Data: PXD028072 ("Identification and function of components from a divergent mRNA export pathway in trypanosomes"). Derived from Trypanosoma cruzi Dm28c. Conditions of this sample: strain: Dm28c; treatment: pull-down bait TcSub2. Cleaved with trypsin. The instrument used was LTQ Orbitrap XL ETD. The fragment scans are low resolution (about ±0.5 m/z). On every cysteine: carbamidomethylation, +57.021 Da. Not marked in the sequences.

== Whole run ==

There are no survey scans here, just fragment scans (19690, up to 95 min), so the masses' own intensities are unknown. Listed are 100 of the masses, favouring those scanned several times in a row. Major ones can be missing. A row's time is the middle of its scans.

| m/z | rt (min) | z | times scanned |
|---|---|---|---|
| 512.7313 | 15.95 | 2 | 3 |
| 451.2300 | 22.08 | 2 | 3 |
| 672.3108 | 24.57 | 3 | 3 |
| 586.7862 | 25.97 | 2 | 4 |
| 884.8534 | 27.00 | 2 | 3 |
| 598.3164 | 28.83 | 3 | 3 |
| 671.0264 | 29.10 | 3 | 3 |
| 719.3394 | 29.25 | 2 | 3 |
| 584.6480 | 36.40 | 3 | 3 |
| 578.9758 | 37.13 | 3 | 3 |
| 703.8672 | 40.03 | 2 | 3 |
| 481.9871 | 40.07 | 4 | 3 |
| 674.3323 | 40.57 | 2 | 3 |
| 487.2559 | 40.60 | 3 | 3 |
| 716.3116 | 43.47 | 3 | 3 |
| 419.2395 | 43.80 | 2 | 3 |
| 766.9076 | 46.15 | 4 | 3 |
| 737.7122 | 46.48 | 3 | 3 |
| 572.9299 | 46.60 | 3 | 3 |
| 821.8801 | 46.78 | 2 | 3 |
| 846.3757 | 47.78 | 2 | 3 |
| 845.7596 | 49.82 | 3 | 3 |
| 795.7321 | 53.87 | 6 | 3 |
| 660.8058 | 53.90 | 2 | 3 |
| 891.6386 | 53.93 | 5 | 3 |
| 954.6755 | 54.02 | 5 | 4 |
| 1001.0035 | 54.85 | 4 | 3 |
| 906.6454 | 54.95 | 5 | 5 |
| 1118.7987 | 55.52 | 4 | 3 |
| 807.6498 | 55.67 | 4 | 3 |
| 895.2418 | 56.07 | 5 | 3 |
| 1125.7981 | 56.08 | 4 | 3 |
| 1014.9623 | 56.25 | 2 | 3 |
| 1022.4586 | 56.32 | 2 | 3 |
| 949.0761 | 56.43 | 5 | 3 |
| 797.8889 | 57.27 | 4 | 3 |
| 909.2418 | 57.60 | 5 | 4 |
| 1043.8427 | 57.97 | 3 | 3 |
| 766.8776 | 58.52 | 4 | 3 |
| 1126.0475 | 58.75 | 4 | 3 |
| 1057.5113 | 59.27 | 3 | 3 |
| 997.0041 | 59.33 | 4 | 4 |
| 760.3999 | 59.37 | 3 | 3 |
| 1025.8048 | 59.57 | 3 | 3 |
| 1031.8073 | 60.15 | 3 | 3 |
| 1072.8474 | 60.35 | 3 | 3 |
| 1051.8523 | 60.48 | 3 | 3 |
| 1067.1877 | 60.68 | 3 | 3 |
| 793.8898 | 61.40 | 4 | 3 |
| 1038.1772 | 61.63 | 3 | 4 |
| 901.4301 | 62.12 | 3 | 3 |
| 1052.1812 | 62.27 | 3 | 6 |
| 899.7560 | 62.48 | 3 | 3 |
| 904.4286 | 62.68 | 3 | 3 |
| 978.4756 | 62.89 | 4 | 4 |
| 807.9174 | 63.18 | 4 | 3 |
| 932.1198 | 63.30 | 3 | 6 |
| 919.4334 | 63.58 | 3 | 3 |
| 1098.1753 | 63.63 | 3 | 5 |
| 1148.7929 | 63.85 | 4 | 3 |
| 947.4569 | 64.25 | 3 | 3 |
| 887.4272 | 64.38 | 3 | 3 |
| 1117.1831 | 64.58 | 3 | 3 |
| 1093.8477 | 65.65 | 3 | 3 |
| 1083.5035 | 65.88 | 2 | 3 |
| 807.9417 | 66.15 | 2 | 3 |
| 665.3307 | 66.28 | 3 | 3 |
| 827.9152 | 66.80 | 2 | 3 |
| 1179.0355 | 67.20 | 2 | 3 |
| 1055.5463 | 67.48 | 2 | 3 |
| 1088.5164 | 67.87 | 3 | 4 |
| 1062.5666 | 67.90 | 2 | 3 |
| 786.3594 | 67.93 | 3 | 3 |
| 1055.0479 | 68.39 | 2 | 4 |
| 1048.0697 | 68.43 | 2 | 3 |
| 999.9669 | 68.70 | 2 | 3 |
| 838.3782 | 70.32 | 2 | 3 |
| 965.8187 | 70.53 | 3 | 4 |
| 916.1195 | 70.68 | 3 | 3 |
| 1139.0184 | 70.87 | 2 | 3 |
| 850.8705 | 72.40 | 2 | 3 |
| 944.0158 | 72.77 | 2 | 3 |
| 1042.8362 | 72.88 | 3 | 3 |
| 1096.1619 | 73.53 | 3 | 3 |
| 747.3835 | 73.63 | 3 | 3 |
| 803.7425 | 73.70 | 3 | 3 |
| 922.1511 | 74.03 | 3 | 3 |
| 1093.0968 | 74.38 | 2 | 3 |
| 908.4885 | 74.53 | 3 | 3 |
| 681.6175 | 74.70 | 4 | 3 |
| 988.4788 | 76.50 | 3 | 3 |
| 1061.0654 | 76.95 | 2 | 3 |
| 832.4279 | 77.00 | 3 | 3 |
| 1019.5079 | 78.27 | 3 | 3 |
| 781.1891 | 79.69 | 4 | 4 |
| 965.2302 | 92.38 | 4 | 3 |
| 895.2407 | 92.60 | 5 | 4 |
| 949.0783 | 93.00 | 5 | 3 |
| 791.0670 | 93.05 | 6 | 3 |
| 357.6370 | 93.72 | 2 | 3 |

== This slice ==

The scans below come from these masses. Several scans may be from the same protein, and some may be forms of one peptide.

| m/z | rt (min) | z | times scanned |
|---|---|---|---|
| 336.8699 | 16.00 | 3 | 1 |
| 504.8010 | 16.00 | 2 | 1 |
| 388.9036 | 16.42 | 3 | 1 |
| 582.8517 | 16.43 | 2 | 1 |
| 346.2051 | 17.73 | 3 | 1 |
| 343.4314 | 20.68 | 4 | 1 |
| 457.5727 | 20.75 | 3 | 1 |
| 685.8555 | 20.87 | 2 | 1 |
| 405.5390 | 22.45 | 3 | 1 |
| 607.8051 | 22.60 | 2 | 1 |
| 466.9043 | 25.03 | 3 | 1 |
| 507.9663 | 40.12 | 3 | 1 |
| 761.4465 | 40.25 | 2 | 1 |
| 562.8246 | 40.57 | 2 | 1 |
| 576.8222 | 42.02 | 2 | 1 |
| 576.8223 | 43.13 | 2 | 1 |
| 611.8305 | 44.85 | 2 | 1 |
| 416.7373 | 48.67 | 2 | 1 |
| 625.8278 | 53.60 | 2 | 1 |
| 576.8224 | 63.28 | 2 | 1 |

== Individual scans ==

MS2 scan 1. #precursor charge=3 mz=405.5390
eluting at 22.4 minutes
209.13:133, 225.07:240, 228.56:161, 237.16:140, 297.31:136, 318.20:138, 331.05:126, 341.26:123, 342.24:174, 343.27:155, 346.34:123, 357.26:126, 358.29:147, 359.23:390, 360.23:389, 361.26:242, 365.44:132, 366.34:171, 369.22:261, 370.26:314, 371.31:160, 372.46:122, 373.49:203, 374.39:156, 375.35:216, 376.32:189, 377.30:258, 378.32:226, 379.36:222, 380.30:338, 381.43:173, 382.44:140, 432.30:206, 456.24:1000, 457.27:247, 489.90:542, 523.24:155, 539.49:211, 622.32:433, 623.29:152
Assignments: 209.13 -> a2, 237.16 -> b2, 341.26 -> y3-H2O, 359.23 -> y3, 375.35 -> y7^2+, 380.30 -> b8^2+, 432.30 -> y9^2+, 456.24 -> y4, 457.27 -> y4 isotope, 489.90 -> y10^2+, 523.24 -> b6, 539.49 -> y11^2+, 622.32 -> b7, 623.29 -> b7 isotope
Proposed peptide: HVDGGGVHPPSR, 0.99
From: Uncharacterized protein (C4B63_268g10, A0A2V2UI68)

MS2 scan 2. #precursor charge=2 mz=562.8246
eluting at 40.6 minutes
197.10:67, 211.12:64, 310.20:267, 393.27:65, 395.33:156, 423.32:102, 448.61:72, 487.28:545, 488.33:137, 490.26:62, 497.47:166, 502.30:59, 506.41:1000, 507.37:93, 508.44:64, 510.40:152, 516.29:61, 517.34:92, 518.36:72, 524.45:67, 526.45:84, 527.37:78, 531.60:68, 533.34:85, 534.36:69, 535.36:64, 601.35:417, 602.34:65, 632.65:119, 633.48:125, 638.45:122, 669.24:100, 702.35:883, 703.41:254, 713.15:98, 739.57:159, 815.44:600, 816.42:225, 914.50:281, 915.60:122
Assignments: 211.12 -> b2, 310.20 -> b3, 395.33 -> a4, 423.32 -> b4, 487.28 -> y4, 488.33 -> y4 isotope, 497.47 -> y9-H2O^2+, 506.41 -> y9^2+, 524.45 -> b5, 601.35 -> y5, 602.34 -> y5 isotope, 638.45 -> b6, 702.35 -> y6, 703.41 -> y6 isotope, 815.44 -> y7, 816.42 -> y7 isotope, 914.50 -> y8, 915.60 -> y8 isotope
Proposed peptide: LPVLTNPQSR, 0.99
From: Uncharacterized protein (C4B63_268g10, A0A2V2UI68)

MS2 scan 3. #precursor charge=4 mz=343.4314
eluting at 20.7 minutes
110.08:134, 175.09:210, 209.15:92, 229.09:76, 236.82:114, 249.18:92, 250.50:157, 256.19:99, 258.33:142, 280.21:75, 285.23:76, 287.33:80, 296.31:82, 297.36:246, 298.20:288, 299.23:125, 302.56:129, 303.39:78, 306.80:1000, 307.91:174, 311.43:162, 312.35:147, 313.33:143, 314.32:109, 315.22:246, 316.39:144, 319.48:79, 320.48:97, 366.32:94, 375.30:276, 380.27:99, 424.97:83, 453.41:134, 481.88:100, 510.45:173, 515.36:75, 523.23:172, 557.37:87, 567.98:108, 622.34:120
Against scan 1, the neutral mass is about 156.10 Da heavier. Shared peaks include that scan's b6, b7 and b8^2+. Moved by the same mass, divided by the ion's charge: scan 1's y3 to 515.36 (y4 here), y7^2+ to 453.41 (y8^2+ here), y9^2+ to 510.45 (y10^2+ here), y10^2+ to 567.98 (y11^2+ here).
Assignments: 175.09 -> y1, 209.15 -> a2, 258.33 -> y4^2+, 306.80 -> y5^2+, 375.30 -> y6^2+, 380.27 -> b8^2+, 424.97 -> y7^2+, 453.41 -> y8^2+, 481.88 -> y9^2+, 510.45 -> y10^2+, 515.36 -> y4, 523.23 -> b6, 567.98 -> y11^2+, 622.34 -> b7
Proposed peptide: HVDGGGVHPPSRR, 0.99
From: Uncharacterized protein (C4B63_268g10, A0A2V2UI68)

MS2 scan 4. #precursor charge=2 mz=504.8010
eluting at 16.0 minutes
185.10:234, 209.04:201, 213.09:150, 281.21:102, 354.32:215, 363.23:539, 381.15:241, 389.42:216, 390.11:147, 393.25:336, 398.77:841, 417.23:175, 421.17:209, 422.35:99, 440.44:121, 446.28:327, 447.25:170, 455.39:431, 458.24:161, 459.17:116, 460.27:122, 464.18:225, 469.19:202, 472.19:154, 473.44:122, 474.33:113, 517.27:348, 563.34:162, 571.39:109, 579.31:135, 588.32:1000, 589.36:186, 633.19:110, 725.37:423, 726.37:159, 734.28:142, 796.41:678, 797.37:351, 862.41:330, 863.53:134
Assignments: 185.10 -> a2, 213.09 -> b2, 363.23 -> y7^2+, 393.25 -> a4, 398.77 -> y8^2+, 421.17 -> b4, 446.28 -> y4, 455.39 -> y9^2+, 517.27 -> y5, 563.34 -> b6, 588.32 -> y6, 589.36 -> y6 isotope, 725.37 -> y7, 726.37 -> y7 isotope, 734.28 -> b8, 796.41 -> y8, 797.37 -> y8 isotope, 862.41 -> b9, 863.53 -> b9 isotope
Proposed peptide: VIAHAAGNKK, 0.99
From: Uncharacterized protein (C4B63_268g10, A0A2V2UI68)

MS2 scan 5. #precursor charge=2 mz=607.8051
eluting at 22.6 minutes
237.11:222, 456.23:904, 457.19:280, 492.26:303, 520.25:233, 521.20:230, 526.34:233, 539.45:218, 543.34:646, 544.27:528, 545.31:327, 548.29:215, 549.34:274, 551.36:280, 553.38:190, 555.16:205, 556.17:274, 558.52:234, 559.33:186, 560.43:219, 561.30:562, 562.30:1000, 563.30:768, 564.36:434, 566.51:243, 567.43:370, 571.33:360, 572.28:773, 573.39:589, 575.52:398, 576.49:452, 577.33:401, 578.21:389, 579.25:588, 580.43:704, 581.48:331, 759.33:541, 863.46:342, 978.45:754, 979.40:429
The same neutral mass as scan 1, in a different charge state and at about the same time. The peaks in common include that scan's b2, y4 and y11^2+.
Assignments: 237.11 -> b2, 456.23 -> y4, 457.19 -> y4 isotope, 539.45 -> y11^2+, 759.33 -> b8, 863.46 -> y9, 978.45 -> y10, 979.40 -> y10 isotope
Proposed peptide: HVDGGGVHPPSR, 0.90
From: Uncharacterized protein (C4B63_268g10, A0A2V2UI68)

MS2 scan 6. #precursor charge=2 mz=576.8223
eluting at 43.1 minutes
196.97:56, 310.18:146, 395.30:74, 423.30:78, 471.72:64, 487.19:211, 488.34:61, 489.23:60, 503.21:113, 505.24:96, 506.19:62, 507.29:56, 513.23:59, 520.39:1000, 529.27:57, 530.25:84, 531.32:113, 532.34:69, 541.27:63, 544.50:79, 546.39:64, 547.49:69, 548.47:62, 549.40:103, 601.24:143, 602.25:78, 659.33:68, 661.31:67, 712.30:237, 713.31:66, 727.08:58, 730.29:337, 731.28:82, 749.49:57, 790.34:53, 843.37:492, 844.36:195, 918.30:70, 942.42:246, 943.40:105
Compared with scan 2, the neutral mass is about 28.00 Da heavier. The peaks in common include scan 2's b3, b4, y4 and y5. Shifted by that mass, divided by the ion's charge: scan 2's y6 to 730.29, y7 to 843.37, y8 to 942.42, y9^2+ to 520.39.
Assignments: 310.18 -> b3, 395.30 -> a4, 423.30 -> b4, 471.72 -> y8^2+, 487.19 -> y4, 488.34 -> y4 isotope, 520.39 -> y9^2+, 601.24 -> y5, 712.30 -> y6-H2O, 730.29 -> y6, 731.28 -> y6 isotope, 843.37 -> y7, 844.36 -> y7 isotope, 942.42 -> y8, 943.40 -> y8 isotope
Proposed peptide: LPVLT[+27.9949]NPQSR, 0.90
From: Uncharacterized protein (C4B63_268g10, A0A2V2UI68)

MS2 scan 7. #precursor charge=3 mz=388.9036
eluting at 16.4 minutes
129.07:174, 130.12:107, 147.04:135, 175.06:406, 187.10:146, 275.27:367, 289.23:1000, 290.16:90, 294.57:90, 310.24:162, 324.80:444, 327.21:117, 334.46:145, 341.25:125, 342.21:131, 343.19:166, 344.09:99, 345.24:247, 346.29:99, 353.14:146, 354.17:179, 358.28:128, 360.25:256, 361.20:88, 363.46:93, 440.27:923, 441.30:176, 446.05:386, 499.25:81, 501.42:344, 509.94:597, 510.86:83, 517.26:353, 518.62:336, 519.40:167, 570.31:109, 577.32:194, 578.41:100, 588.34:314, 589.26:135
Compared with scan 4, this peptide measures about 156.10 Da heavier. The peaks in common include scan 4's y5, y6 and y7^2+. Moved by the same mass: scan 4's b4 to 577.32 (b5 here).
Assignments: 147.04 -> y1, 275.27 -> y2, 289.23 -> b5^2+, 294.57 -> y6^2+, 324.80 -> b6^2+, 341.25 -> a3, 360.25 -> b7^2+, 363.46 -> y7^2+, 440.27 -> b4, 441.30 -> b4 isotope, 446.05 -> b9^2+ or y4, 509.94 -> b10^2+, 517.26 -> y5, 577.32 -> b5, 588.34 -> y6, 589.26 -> y6 isotope
Proposed peptide: RVIAHAAGNKK, 0.99
From: Uncharacterized protein (C4B63_268g10, A0A2V2UI68)

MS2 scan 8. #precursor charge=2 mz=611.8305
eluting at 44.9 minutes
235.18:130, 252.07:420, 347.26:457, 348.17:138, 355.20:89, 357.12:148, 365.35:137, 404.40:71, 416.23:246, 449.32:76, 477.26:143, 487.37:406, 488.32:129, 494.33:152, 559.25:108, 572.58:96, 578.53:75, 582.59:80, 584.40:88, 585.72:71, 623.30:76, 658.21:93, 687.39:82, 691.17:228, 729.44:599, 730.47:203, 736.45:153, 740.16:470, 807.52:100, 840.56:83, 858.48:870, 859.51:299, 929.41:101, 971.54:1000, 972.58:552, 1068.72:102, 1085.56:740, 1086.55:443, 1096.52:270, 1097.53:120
Assignments: 235.18 -> b2-NH3, 252.07 -> b2, 347.26 -> b3-H2O, 365.35 -> b3 or y7^2+, 404.40 -> b7^2+, 416.23 -> y4, 477.26 -> b4-NH3, 487.37 -> y5, 488.32 -> y5 isotope, 494.33 -> b4, 623.30 -> b5, 729.44 -> y7, 730.47 -> y7 isotope, 736.45 -> b6, 807.52 -> b7, 840.56 -> y8-H2O, 858.48 -> y8, 859.51 -> y8 isotope, 971.54 -> y9, 972.58 -> y9 isotope, 1085.56 -> y10, 1086.55 -> y10 isotope
Proposed peptide: HNLEELAAAVR, 0.99
From: Uncharacterized protein (C4B63_268g10, A0A2V2UI68)

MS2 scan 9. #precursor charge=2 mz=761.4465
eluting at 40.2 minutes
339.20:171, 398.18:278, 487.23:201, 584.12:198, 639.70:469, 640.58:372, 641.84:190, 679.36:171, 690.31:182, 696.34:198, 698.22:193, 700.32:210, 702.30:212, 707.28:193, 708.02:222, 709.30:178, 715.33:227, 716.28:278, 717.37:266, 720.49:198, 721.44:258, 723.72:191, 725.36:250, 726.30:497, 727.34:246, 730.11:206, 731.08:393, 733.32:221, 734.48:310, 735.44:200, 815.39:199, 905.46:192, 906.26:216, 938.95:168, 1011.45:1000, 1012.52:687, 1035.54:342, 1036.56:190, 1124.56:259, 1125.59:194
Against scan 2, this peptide measures about 397.24 Da heavier. The peaks in common include scan 2's y4, y6 and y7. Moved by the same mass: scan 2's b3 to 707.28 (b6 here), b6 to 1035.54 (b9 here).
Assignments: 398.18 -> b3, 487.23 -> y4, 584.12 -> y5-NH3, 679.36 -> a6, 690.31 -> b6-NH3, 702.30 -> y6, 707.28 -> b6, 815.39 -> y7, 1011.45 -> y9, 1012.52 -> y9 isotope, 1035.54 -> b9, 1036.56 -> b9 isotope, 1124.56 -> y10, 1125.59 -> y10 isotope
Proposed peptide: IQRLPVLTNPQSR, 0.99
From: Uncharacterized protein (C4B63_268g10, A0A2V2UI68)

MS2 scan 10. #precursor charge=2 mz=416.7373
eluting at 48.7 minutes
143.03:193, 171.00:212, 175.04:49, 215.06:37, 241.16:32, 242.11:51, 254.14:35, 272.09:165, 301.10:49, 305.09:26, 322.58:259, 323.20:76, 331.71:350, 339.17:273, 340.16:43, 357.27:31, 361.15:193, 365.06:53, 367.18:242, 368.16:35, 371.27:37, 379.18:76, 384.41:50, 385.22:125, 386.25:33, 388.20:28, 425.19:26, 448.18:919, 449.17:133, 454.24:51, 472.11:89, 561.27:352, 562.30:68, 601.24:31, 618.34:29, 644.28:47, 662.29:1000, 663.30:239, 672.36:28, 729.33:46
Assignments: 143.03 -> a2, 171.00 -> b2, 175.04 -> y1, 254.14 -> b3-H2O, 272.09 -> b3, 322.58 -> y5-H2O^2+, 331.71 -> y5^2+, 361.15 -> y2, 367.18 -> b4-H2O, 368.16 -> b4-H2O isotope, 385.22 -> b4, 386.25 -> b4 isotope, 388.20 -> y6^2+, 448.18 -> y3, 449.17 -> y3 isotope, 454.24 -> b5-H2O, 472.11 -> b5, 561.27 -> y4, 562.30 -> y4 isotope, 644.28 -> y5-H2O, 662.29 -> y5, 663.30 -> y5 isotope
Proposed peptide: GITLSWR, 0.99
From: Uncharacterized protein (C4B63_268g10, A0A2V2UI68)

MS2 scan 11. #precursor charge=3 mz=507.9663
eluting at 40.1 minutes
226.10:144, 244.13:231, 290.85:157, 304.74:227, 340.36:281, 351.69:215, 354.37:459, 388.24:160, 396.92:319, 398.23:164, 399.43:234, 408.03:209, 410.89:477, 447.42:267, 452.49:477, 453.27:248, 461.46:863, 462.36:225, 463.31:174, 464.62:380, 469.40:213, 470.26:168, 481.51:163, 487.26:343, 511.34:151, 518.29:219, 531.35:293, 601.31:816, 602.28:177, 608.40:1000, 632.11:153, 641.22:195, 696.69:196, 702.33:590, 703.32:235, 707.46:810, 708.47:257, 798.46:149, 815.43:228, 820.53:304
The same neutral mass as scan 9, at another charge and at about the same time. Shared peaks include scan 9's b3, b6, y4, y6 and y7.
Assignments: 244.13 -> y2-H2O or y4^2+, 304.74 -> b5^2+, 351.69 -> y6^2+, 354.37 -> b6^2+, 398.23 -> b3, 410.89 -> b7^2+, 452.49 -> b8-H2O^2+, 461.46 -> b8^2+, 487.26 -> y4, 511.34 -> b4, 518.29 -> b9^2+, 601.31 -> y5, 602.28 -> y5 isotope, 608.40 -> b5, 641.22 -> y11^2+, 702.33 -> y6, 703.32 -> y6 isotope, 707.46 -> b6, 708.47 -> b6 isotope, 798.46 -> y7-NH3, 815.43 -> y7, 820.53 -> b7
Proposed peptide: IQRLPVLTNPQSR, 0.99
From: Uncharacterized protein (C4B63_268g10, A0A2V2UI68)

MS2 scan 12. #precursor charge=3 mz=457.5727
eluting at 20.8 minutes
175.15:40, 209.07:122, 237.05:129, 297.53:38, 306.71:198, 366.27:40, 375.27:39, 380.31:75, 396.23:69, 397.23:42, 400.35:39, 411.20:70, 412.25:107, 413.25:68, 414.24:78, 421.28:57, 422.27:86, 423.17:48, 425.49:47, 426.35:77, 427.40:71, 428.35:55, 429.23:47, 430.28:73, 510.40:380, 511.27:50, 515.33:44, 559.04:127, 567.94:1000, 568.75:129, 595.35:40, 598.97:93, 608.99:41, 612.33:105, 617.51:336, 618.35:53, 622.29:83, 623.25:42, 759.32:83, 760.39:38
The same neutral mass as scan 3, in a different charge state and at about the same time. The peaks in common include that scan's b7, b8^2+, y1, y4, y5^2+, y6^2+, y10^2+ and y11^2+.
Assignments: 175.15 -> y1, 209.07 -> a2, 237.05 -> b2, 306.71 -> y5^2+, 375.27 -> y6^2+, 380.31 -> b8^2+, 412.25 -> y12^3+, 510.40 -> y10^2+, 515.33 -> y4, 559.04 -> y11-H2O^2+, 567.94 -> y11^2+, 595.35 -> y5-NH3, 598.97 -> b12^2+, 612.33 -> y5, 617.51 -> y12^2+, 622.29 -> b7, 623.25 -> b7 isotope, 759.32 -> b8, 760.39 -> b8 isotope
Proposed peptide: HVDGGGVHPPSRR, 0.99
From: Uncharacterized protein (C4B63_268g10, A0A2V2UI68)

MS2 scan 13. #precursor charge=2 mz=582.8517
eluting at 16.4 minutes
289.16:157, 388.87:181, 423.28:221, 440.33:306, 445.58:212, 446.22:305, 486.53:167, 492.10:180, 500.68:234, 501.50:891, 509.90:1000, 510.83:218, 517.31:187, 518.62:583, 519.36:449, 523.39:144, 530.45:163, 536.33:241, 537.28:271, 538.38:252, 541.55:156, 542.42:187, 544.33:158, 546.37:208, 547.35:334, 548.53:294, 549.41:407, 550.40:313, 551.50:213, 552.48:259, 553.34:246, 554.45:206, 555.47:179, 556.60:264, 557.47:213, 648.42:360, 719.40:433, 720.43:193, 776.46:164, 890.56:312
Same neutral mass as scan 7, at another charge and at about the same time. Recurring here: scan 7's b4, b10^2+ and y5.
Assignments: 388.87 -> b8^2+, 423.28 -> b4-NH3, 440.33 -> b4, 446.22 -> y4, 509.90 -> b10^2+, 517.31 -> y5, 648.42 -> b6, 719.40 -> b7, 720.43 -> b7 isotope, 776.46 -> b8, 890.56 -> b9
Proposed peptide: RVIAHAAGNKK, 0.99
From: Uncharacterized protein (C4B63_268g10, A0A2V2UI68)

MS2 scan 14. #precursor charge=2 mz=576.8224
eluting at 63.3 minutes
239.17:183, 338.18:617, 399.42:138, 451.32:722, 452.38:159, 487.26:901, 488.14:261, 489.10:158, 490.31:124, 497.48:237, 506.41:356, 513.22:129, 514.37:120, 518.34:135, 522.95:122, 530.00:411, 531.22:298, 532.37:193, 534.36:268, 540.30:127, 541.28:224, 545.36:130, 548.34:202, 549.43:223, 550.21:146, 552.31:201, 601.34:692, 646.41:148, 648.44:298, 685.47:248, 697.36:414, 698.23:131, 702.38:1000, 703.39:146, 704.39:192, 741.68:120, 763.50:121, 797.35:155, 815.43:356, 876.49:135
Relative to scan 2, the neutral mass is about 28.00 Da heavier. Shared peaks include scan 2's y4, y5, y6, y7 and y9^2+. Shifted by that mass: that scan's b2 to 239.17, b3 to 338.18, b4 to 451.32, b5 to 552.31.
Assignments: 239.17 -> b2, 338.18 -> b3, 451.32 -> b4, 452.38 -> b4 isotope, 487.26 -> y4, 488.14 -> y4 isotope, 506.41 -> y9^2+, 534.36 -> b5-H2O, 552.31 -> b5, 601.34 -> y5, 648.44 -> b6-H2O, 702.38 -> y6, 703.39 -> y6 isotope, 763.50 -> b7, 815.43 -> y7
Proposed peptide: [+27.9949]-LPVLTNPQSR, 0.90
From: Uncharacterized protein (C4B63_268g10, A0A2V2UI68)

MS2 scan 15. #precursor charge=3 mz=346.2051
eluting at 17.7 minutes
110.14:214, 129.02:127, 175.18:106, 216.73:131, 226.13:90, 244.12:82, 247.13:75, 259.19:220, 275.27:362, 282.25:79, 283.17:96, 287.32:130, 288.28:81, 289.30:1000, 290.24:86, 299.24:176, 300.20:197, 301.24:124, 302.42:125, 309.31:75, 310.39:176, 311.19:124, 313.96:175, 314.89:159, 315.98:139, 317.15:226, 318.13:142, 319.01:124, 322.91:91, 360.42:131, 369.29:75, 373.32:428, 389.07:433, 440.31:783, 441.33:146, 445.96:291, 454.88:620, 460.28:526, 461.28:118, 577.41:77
Against scan 7, this peptide measures about 128.10 Da lighter. Recurring here: scan 7's b4, b5, b5^2+ and b7^2+. Shifted by that mass, divided by the ion's charge: scan 7's b10^2+ to 445.96 (b9^2+ here), y6 to 460.28 (y5 here), y7^2+ to 299.24 (y6^2+ here).
Assignments: 110.14 -> immonium H, 244.12 -> y2-NH3, 289.30 -> b5^2+, 299.24 -> y6^2+, 300.20 -> y3-H2O, 360.42 -> b7^2+, 369.29 -> b3, 389.07 -> y4 or b8^2+, 440.31 -> b4, 441.33 -> b4 isotope, 445.96 -> b9^2+, 460.28 -> y5, 461.28 -> y5 isotope, 577.41 -> b5
Proposed peptide: RVIAHAAGNK, 0.99
From: Uncharacterized protein (C4B63_268g10, A0A2V2UI68)

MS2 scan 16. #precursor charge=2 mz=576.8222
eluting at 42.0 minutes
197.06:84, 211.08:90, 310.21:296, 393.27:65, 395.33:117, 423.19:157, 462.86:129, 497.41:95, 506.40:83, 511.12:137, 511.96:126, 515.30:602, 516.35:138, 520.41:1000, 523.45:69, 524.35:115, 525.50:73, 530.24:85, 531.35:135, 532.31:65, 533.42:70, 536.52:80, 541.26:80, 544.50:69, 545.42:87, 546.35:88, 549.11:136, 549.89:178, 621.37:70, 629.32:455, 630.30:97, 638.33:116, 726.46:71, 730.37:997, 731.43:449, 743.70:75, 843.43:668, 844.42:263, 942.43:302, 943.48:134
The same precursor as scan 6. A modification may sit on another residue here, which would move the fragments between the two sites. Shared peaks include that scan's b3, b4, y6, y7, y8 and y9^2+.
Assignments: 211.08 -> b2, 310.21 -> b3, 395.33 -> a4, 423.19 -> b4, 462.86 -> y8-H2O^2+, 506.40 -> b5-H2O, 515.30 -> y4, 516.35 -> y4 isotope, 520.41 -> y9^2+, 524.35 -> b5, 621.37 -> b6-NH3, 629.32 -> y5, 630.30 -> y5 isotope, 638.33 -> b6, 730.37 -> y6, 731.43 -> y6 isotope, 843.43 -> y7, 844.42 -> y7 isotope, 942.43 -> y8, 943.48 -> y8 isotope
Proposed peptide: LPVLTNPQS[+27.9949]R, 0.85
From: Uncharacterized protein (C4B63_268g10, A0A2V2UI68)

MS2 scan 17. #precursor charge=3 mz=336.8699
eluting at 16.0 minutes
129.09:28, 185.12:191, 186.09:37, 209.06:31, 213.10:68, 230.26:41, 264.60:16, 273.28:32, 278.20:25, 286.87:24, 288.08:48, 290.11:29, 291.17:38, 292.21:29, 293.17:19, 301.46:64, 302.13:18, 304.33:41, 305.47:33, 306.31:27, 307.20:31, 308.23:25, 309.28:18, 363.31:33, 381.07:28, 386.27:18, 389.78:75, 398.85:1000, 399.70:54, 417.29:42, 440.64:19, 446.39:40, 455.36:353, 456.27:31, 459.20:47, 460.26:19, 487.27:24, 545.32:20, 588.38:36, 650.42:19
The same neutral mass as scan 4, in a different charge state and at about the same time. Recurring here: scan 4's b2, y4, y6, y7^2+, y8^2+ and y9^2+.
Assignments: 185.12 -> a2, 213.10 -> b2, 363.31 -> y7^2+, 398.85 -> y8^2+, 446.39 -> y4, 455.36 -> y9^2+, 588.38 -> y6
Proposed peptide: VIAHAAGNKK, 0.98
From: Uncharacterized protein (C4B63_268g10, A0A2V2UI68)

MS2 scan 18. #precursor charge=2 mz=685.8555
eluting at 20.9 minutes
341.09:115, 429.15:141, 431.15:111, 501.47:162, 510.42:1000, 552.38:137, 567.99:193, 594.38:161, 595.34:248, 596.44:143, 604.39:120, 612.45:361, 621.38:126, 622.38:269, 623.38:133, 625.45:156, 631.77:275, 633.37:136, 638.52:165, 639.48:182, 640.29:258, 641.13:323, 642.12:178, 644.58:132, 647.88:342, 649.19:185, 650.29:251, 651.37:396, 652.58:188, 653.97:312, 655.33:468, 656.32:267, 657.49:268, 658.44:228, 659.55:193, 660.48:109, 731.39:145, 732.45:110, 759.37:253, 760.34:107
The same neutral mass as scan 3, at another charge and at about the same time. Shared peaks include scan 3's b7, y10^2+ and y11^2+.
Assignments: 510.42 -> y10^2+, 567.99 -> y11^2+, 594.38 -> y5-H2O or a7, 604.39 -> b7-H2O, 612.45 -> y5, 622.38 -> b7, 623.38 -> b7 isotope, 759.37 -> b8, 760.34 -> b8 isotope
Proposed peptide: HVDGGGVHPPSRR, 0.90
From: Uncharacterized protein (C4B63_268g10, A0A2V2UI68)

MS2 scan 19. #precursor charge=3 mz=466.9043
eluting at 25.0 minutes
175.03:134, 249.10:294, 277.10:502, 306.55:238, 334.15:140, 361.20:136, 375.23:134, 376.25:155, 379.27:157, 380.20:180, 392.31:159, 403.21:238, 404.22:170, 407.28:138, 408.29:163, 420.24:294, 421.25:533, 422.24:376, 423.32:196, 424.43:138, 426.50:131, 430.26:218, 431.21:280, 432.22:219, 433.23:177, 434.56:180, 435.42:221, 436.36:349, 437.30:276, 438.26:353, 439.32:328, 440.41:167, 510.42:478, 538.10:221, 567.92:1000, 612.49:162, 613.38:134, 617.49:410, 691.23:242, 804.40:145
Compared with scan 3, this peptide measures about 27.99 Da heavier. Shared peaks include that scan's y1, y6^2+, y10^2+ and y11^2+.
Assignments: 175.03 -> y1, 375.23 -> y6^2+, 380.20 -> b3, 510.42 -> y10^2+, 567.92 -> y11^2+, 612.49 -> y5, 617.49 -> y12^2+
Proposed peptide: [+27.9949]-HVDGGGVHPPSRR, 0.85
From: Uncharacterized protein (C4B63_268g10, A0A2V2UI68)

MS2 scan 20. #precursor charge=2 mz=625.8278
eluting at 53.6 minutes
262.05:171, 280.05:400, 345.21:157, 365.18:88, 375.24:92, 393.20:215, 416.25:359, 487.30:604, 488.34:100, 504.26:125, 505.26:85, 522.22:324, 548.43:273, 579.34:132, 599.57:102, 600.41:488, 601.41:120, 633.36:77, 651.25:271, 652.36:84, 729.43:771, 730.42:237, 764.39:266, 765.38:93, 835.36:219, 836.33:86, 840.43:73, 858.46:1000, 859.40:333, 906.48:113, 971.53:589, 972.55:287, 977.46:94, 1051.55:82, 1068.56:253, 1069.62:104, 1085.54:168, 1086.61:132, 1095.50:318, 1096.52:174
Relative to scan 8, this peptide measures about 27.99 Da heavier. Recurring here: that scan's y4, y5, y7, y8, y9 and y10. Shifted by that mass: scan 8's b2 to 280.05, b4 to 522.22, b5 to 651.25, b6 to 764.39, b7 to 835.36.
Assignments: 262.05 -> b2-H2O, 280.05 -> b2, 345.21 -> y3, 365.18 -> a3, 375.24 -> b3-H2O, 393.20 -> b3, 416.25 -> y4, 487.30 -> y5, 488.34 -> y5 isotope, 504.26 -> b4-H2O, 522.22 -> b4, 600.41 -> y6, 601.41 -> y6 isotope, 633.36 -> b5-H2O, 651.25 -> b5, 652.36 -> b5 isotope, 729.43 -> y7, 730.42 -> y7 isotope, 764.39 -> b6, 765.38 -> b6 isotope, 835.36 -> b7, 836.33 -> b7 isotope, 840.43 -> y8-H2O, 858.46 -> y8, 859.40 -> y8 isotope, 906.48 -> b8, 971.53 -> y9, 972.55 -> y9 isotope, 977.46 -> b9, 1068.56 -> y10-NH3, 1069.62 -> y10-NH3 isotope, 1085.54 -> y10, 1086.61 -> y10 isotope
Proposed peptide: [+27.9949]-HNLEELAAAVR, 0.85
From: Uncharacterized protein (C4B63_268g10, A0A2V2UI68)

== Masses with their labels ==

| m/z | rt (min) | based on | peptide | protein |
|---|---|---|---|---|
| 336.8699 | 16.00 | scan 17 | VIAHAAGNKK | Uncharacterized protein (A0A2V2UI68) |
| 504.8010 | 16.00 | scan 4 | VIAHAAGNKK | Uncharacterized protein (A0A2V2UI68) |
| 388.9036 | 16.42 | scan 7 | RVIAHAAGNKK | Uncharacterized protein (A0A2V2UI68) |
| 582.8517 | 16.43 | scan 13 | RVIAHAAGNKK | Uncharacterized protein (A0A2V2UI68) |
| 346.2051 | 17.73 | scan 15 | RVIAHAAGNK | Uncharacterized protein (A0A2V2UI68) |
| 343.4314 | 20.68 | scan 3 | HVDGGGVHPPSRR | Uncharacterized protein (A0A2V2UI68) |
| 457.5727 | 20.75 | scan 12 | HVDGGGVHPPSRR | Uncharacterized protein (A0A2V2UI68) |
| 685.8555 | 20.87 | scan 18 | HVDGGGVHPPSRR | Uncharacterized protein (A0A2V2UI68) |
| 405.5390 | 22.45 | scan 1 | HVDGGGVHPPSR | Uncharacterized protein (A0A2V2UI68) |
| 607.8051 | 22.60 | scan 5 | HVDGGGVHPPSR | Uncharacterized protein (A0A2V2UI68) |
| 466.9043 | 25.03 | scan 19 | [+27.9949]-HVDGGGVHPPSRR | Uncharacterized protein (A0A2V2UI68) |
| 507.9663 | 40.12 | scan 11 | IQRLPVLTNPQSR | Uncharacterized protein (A0A2V2UI68) |
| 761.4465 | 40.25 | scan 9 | IQRLPVLTNPQSR | Uncharacterized protein (A0A2V2UI68) |
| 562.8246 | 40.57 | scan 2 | LPVLTNPQSR | Uncharacterized protein (A0A2V2UI68) |
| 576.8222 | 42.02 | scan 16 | LPVLTNPQS[+27.9949]R | Uncharacterized protein (A0A2V2UI68) |
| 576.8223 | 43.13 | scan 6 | LPVLT[+27.9949]NPQSR | Uncharacterized protein (A0A2V2UI68) |
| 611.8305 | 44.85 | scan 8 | HNLEELAAAVR | Uncharacterized protein (A0A2V2UI68) |
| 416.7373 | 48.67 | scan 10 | GITLSWR | Uncharacterized protein (A0A2V2UI68) |
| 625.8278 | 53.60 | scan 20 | [+27.9949]-HNLEELAAAVR | Uncharacterized protein (A0A2V2UI68) |
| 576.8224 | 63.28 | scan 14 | [+27.9949]-LPVLTNPQSR | Uncharacterized protein (A0A2V2UI68) |

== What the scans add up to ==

- Scans 1, 2, 3, 4, 5, 6, 7, 8, 9, 10, 11, 12, 13, 14, 15, 16, 17, 18, 19 and 20: 9 peptides of Uncharacterized protein (C4B63_268g10, A0A2V2UI68). These scans cover residues 476-493, 499-522 and 533-545 of its 553 residues.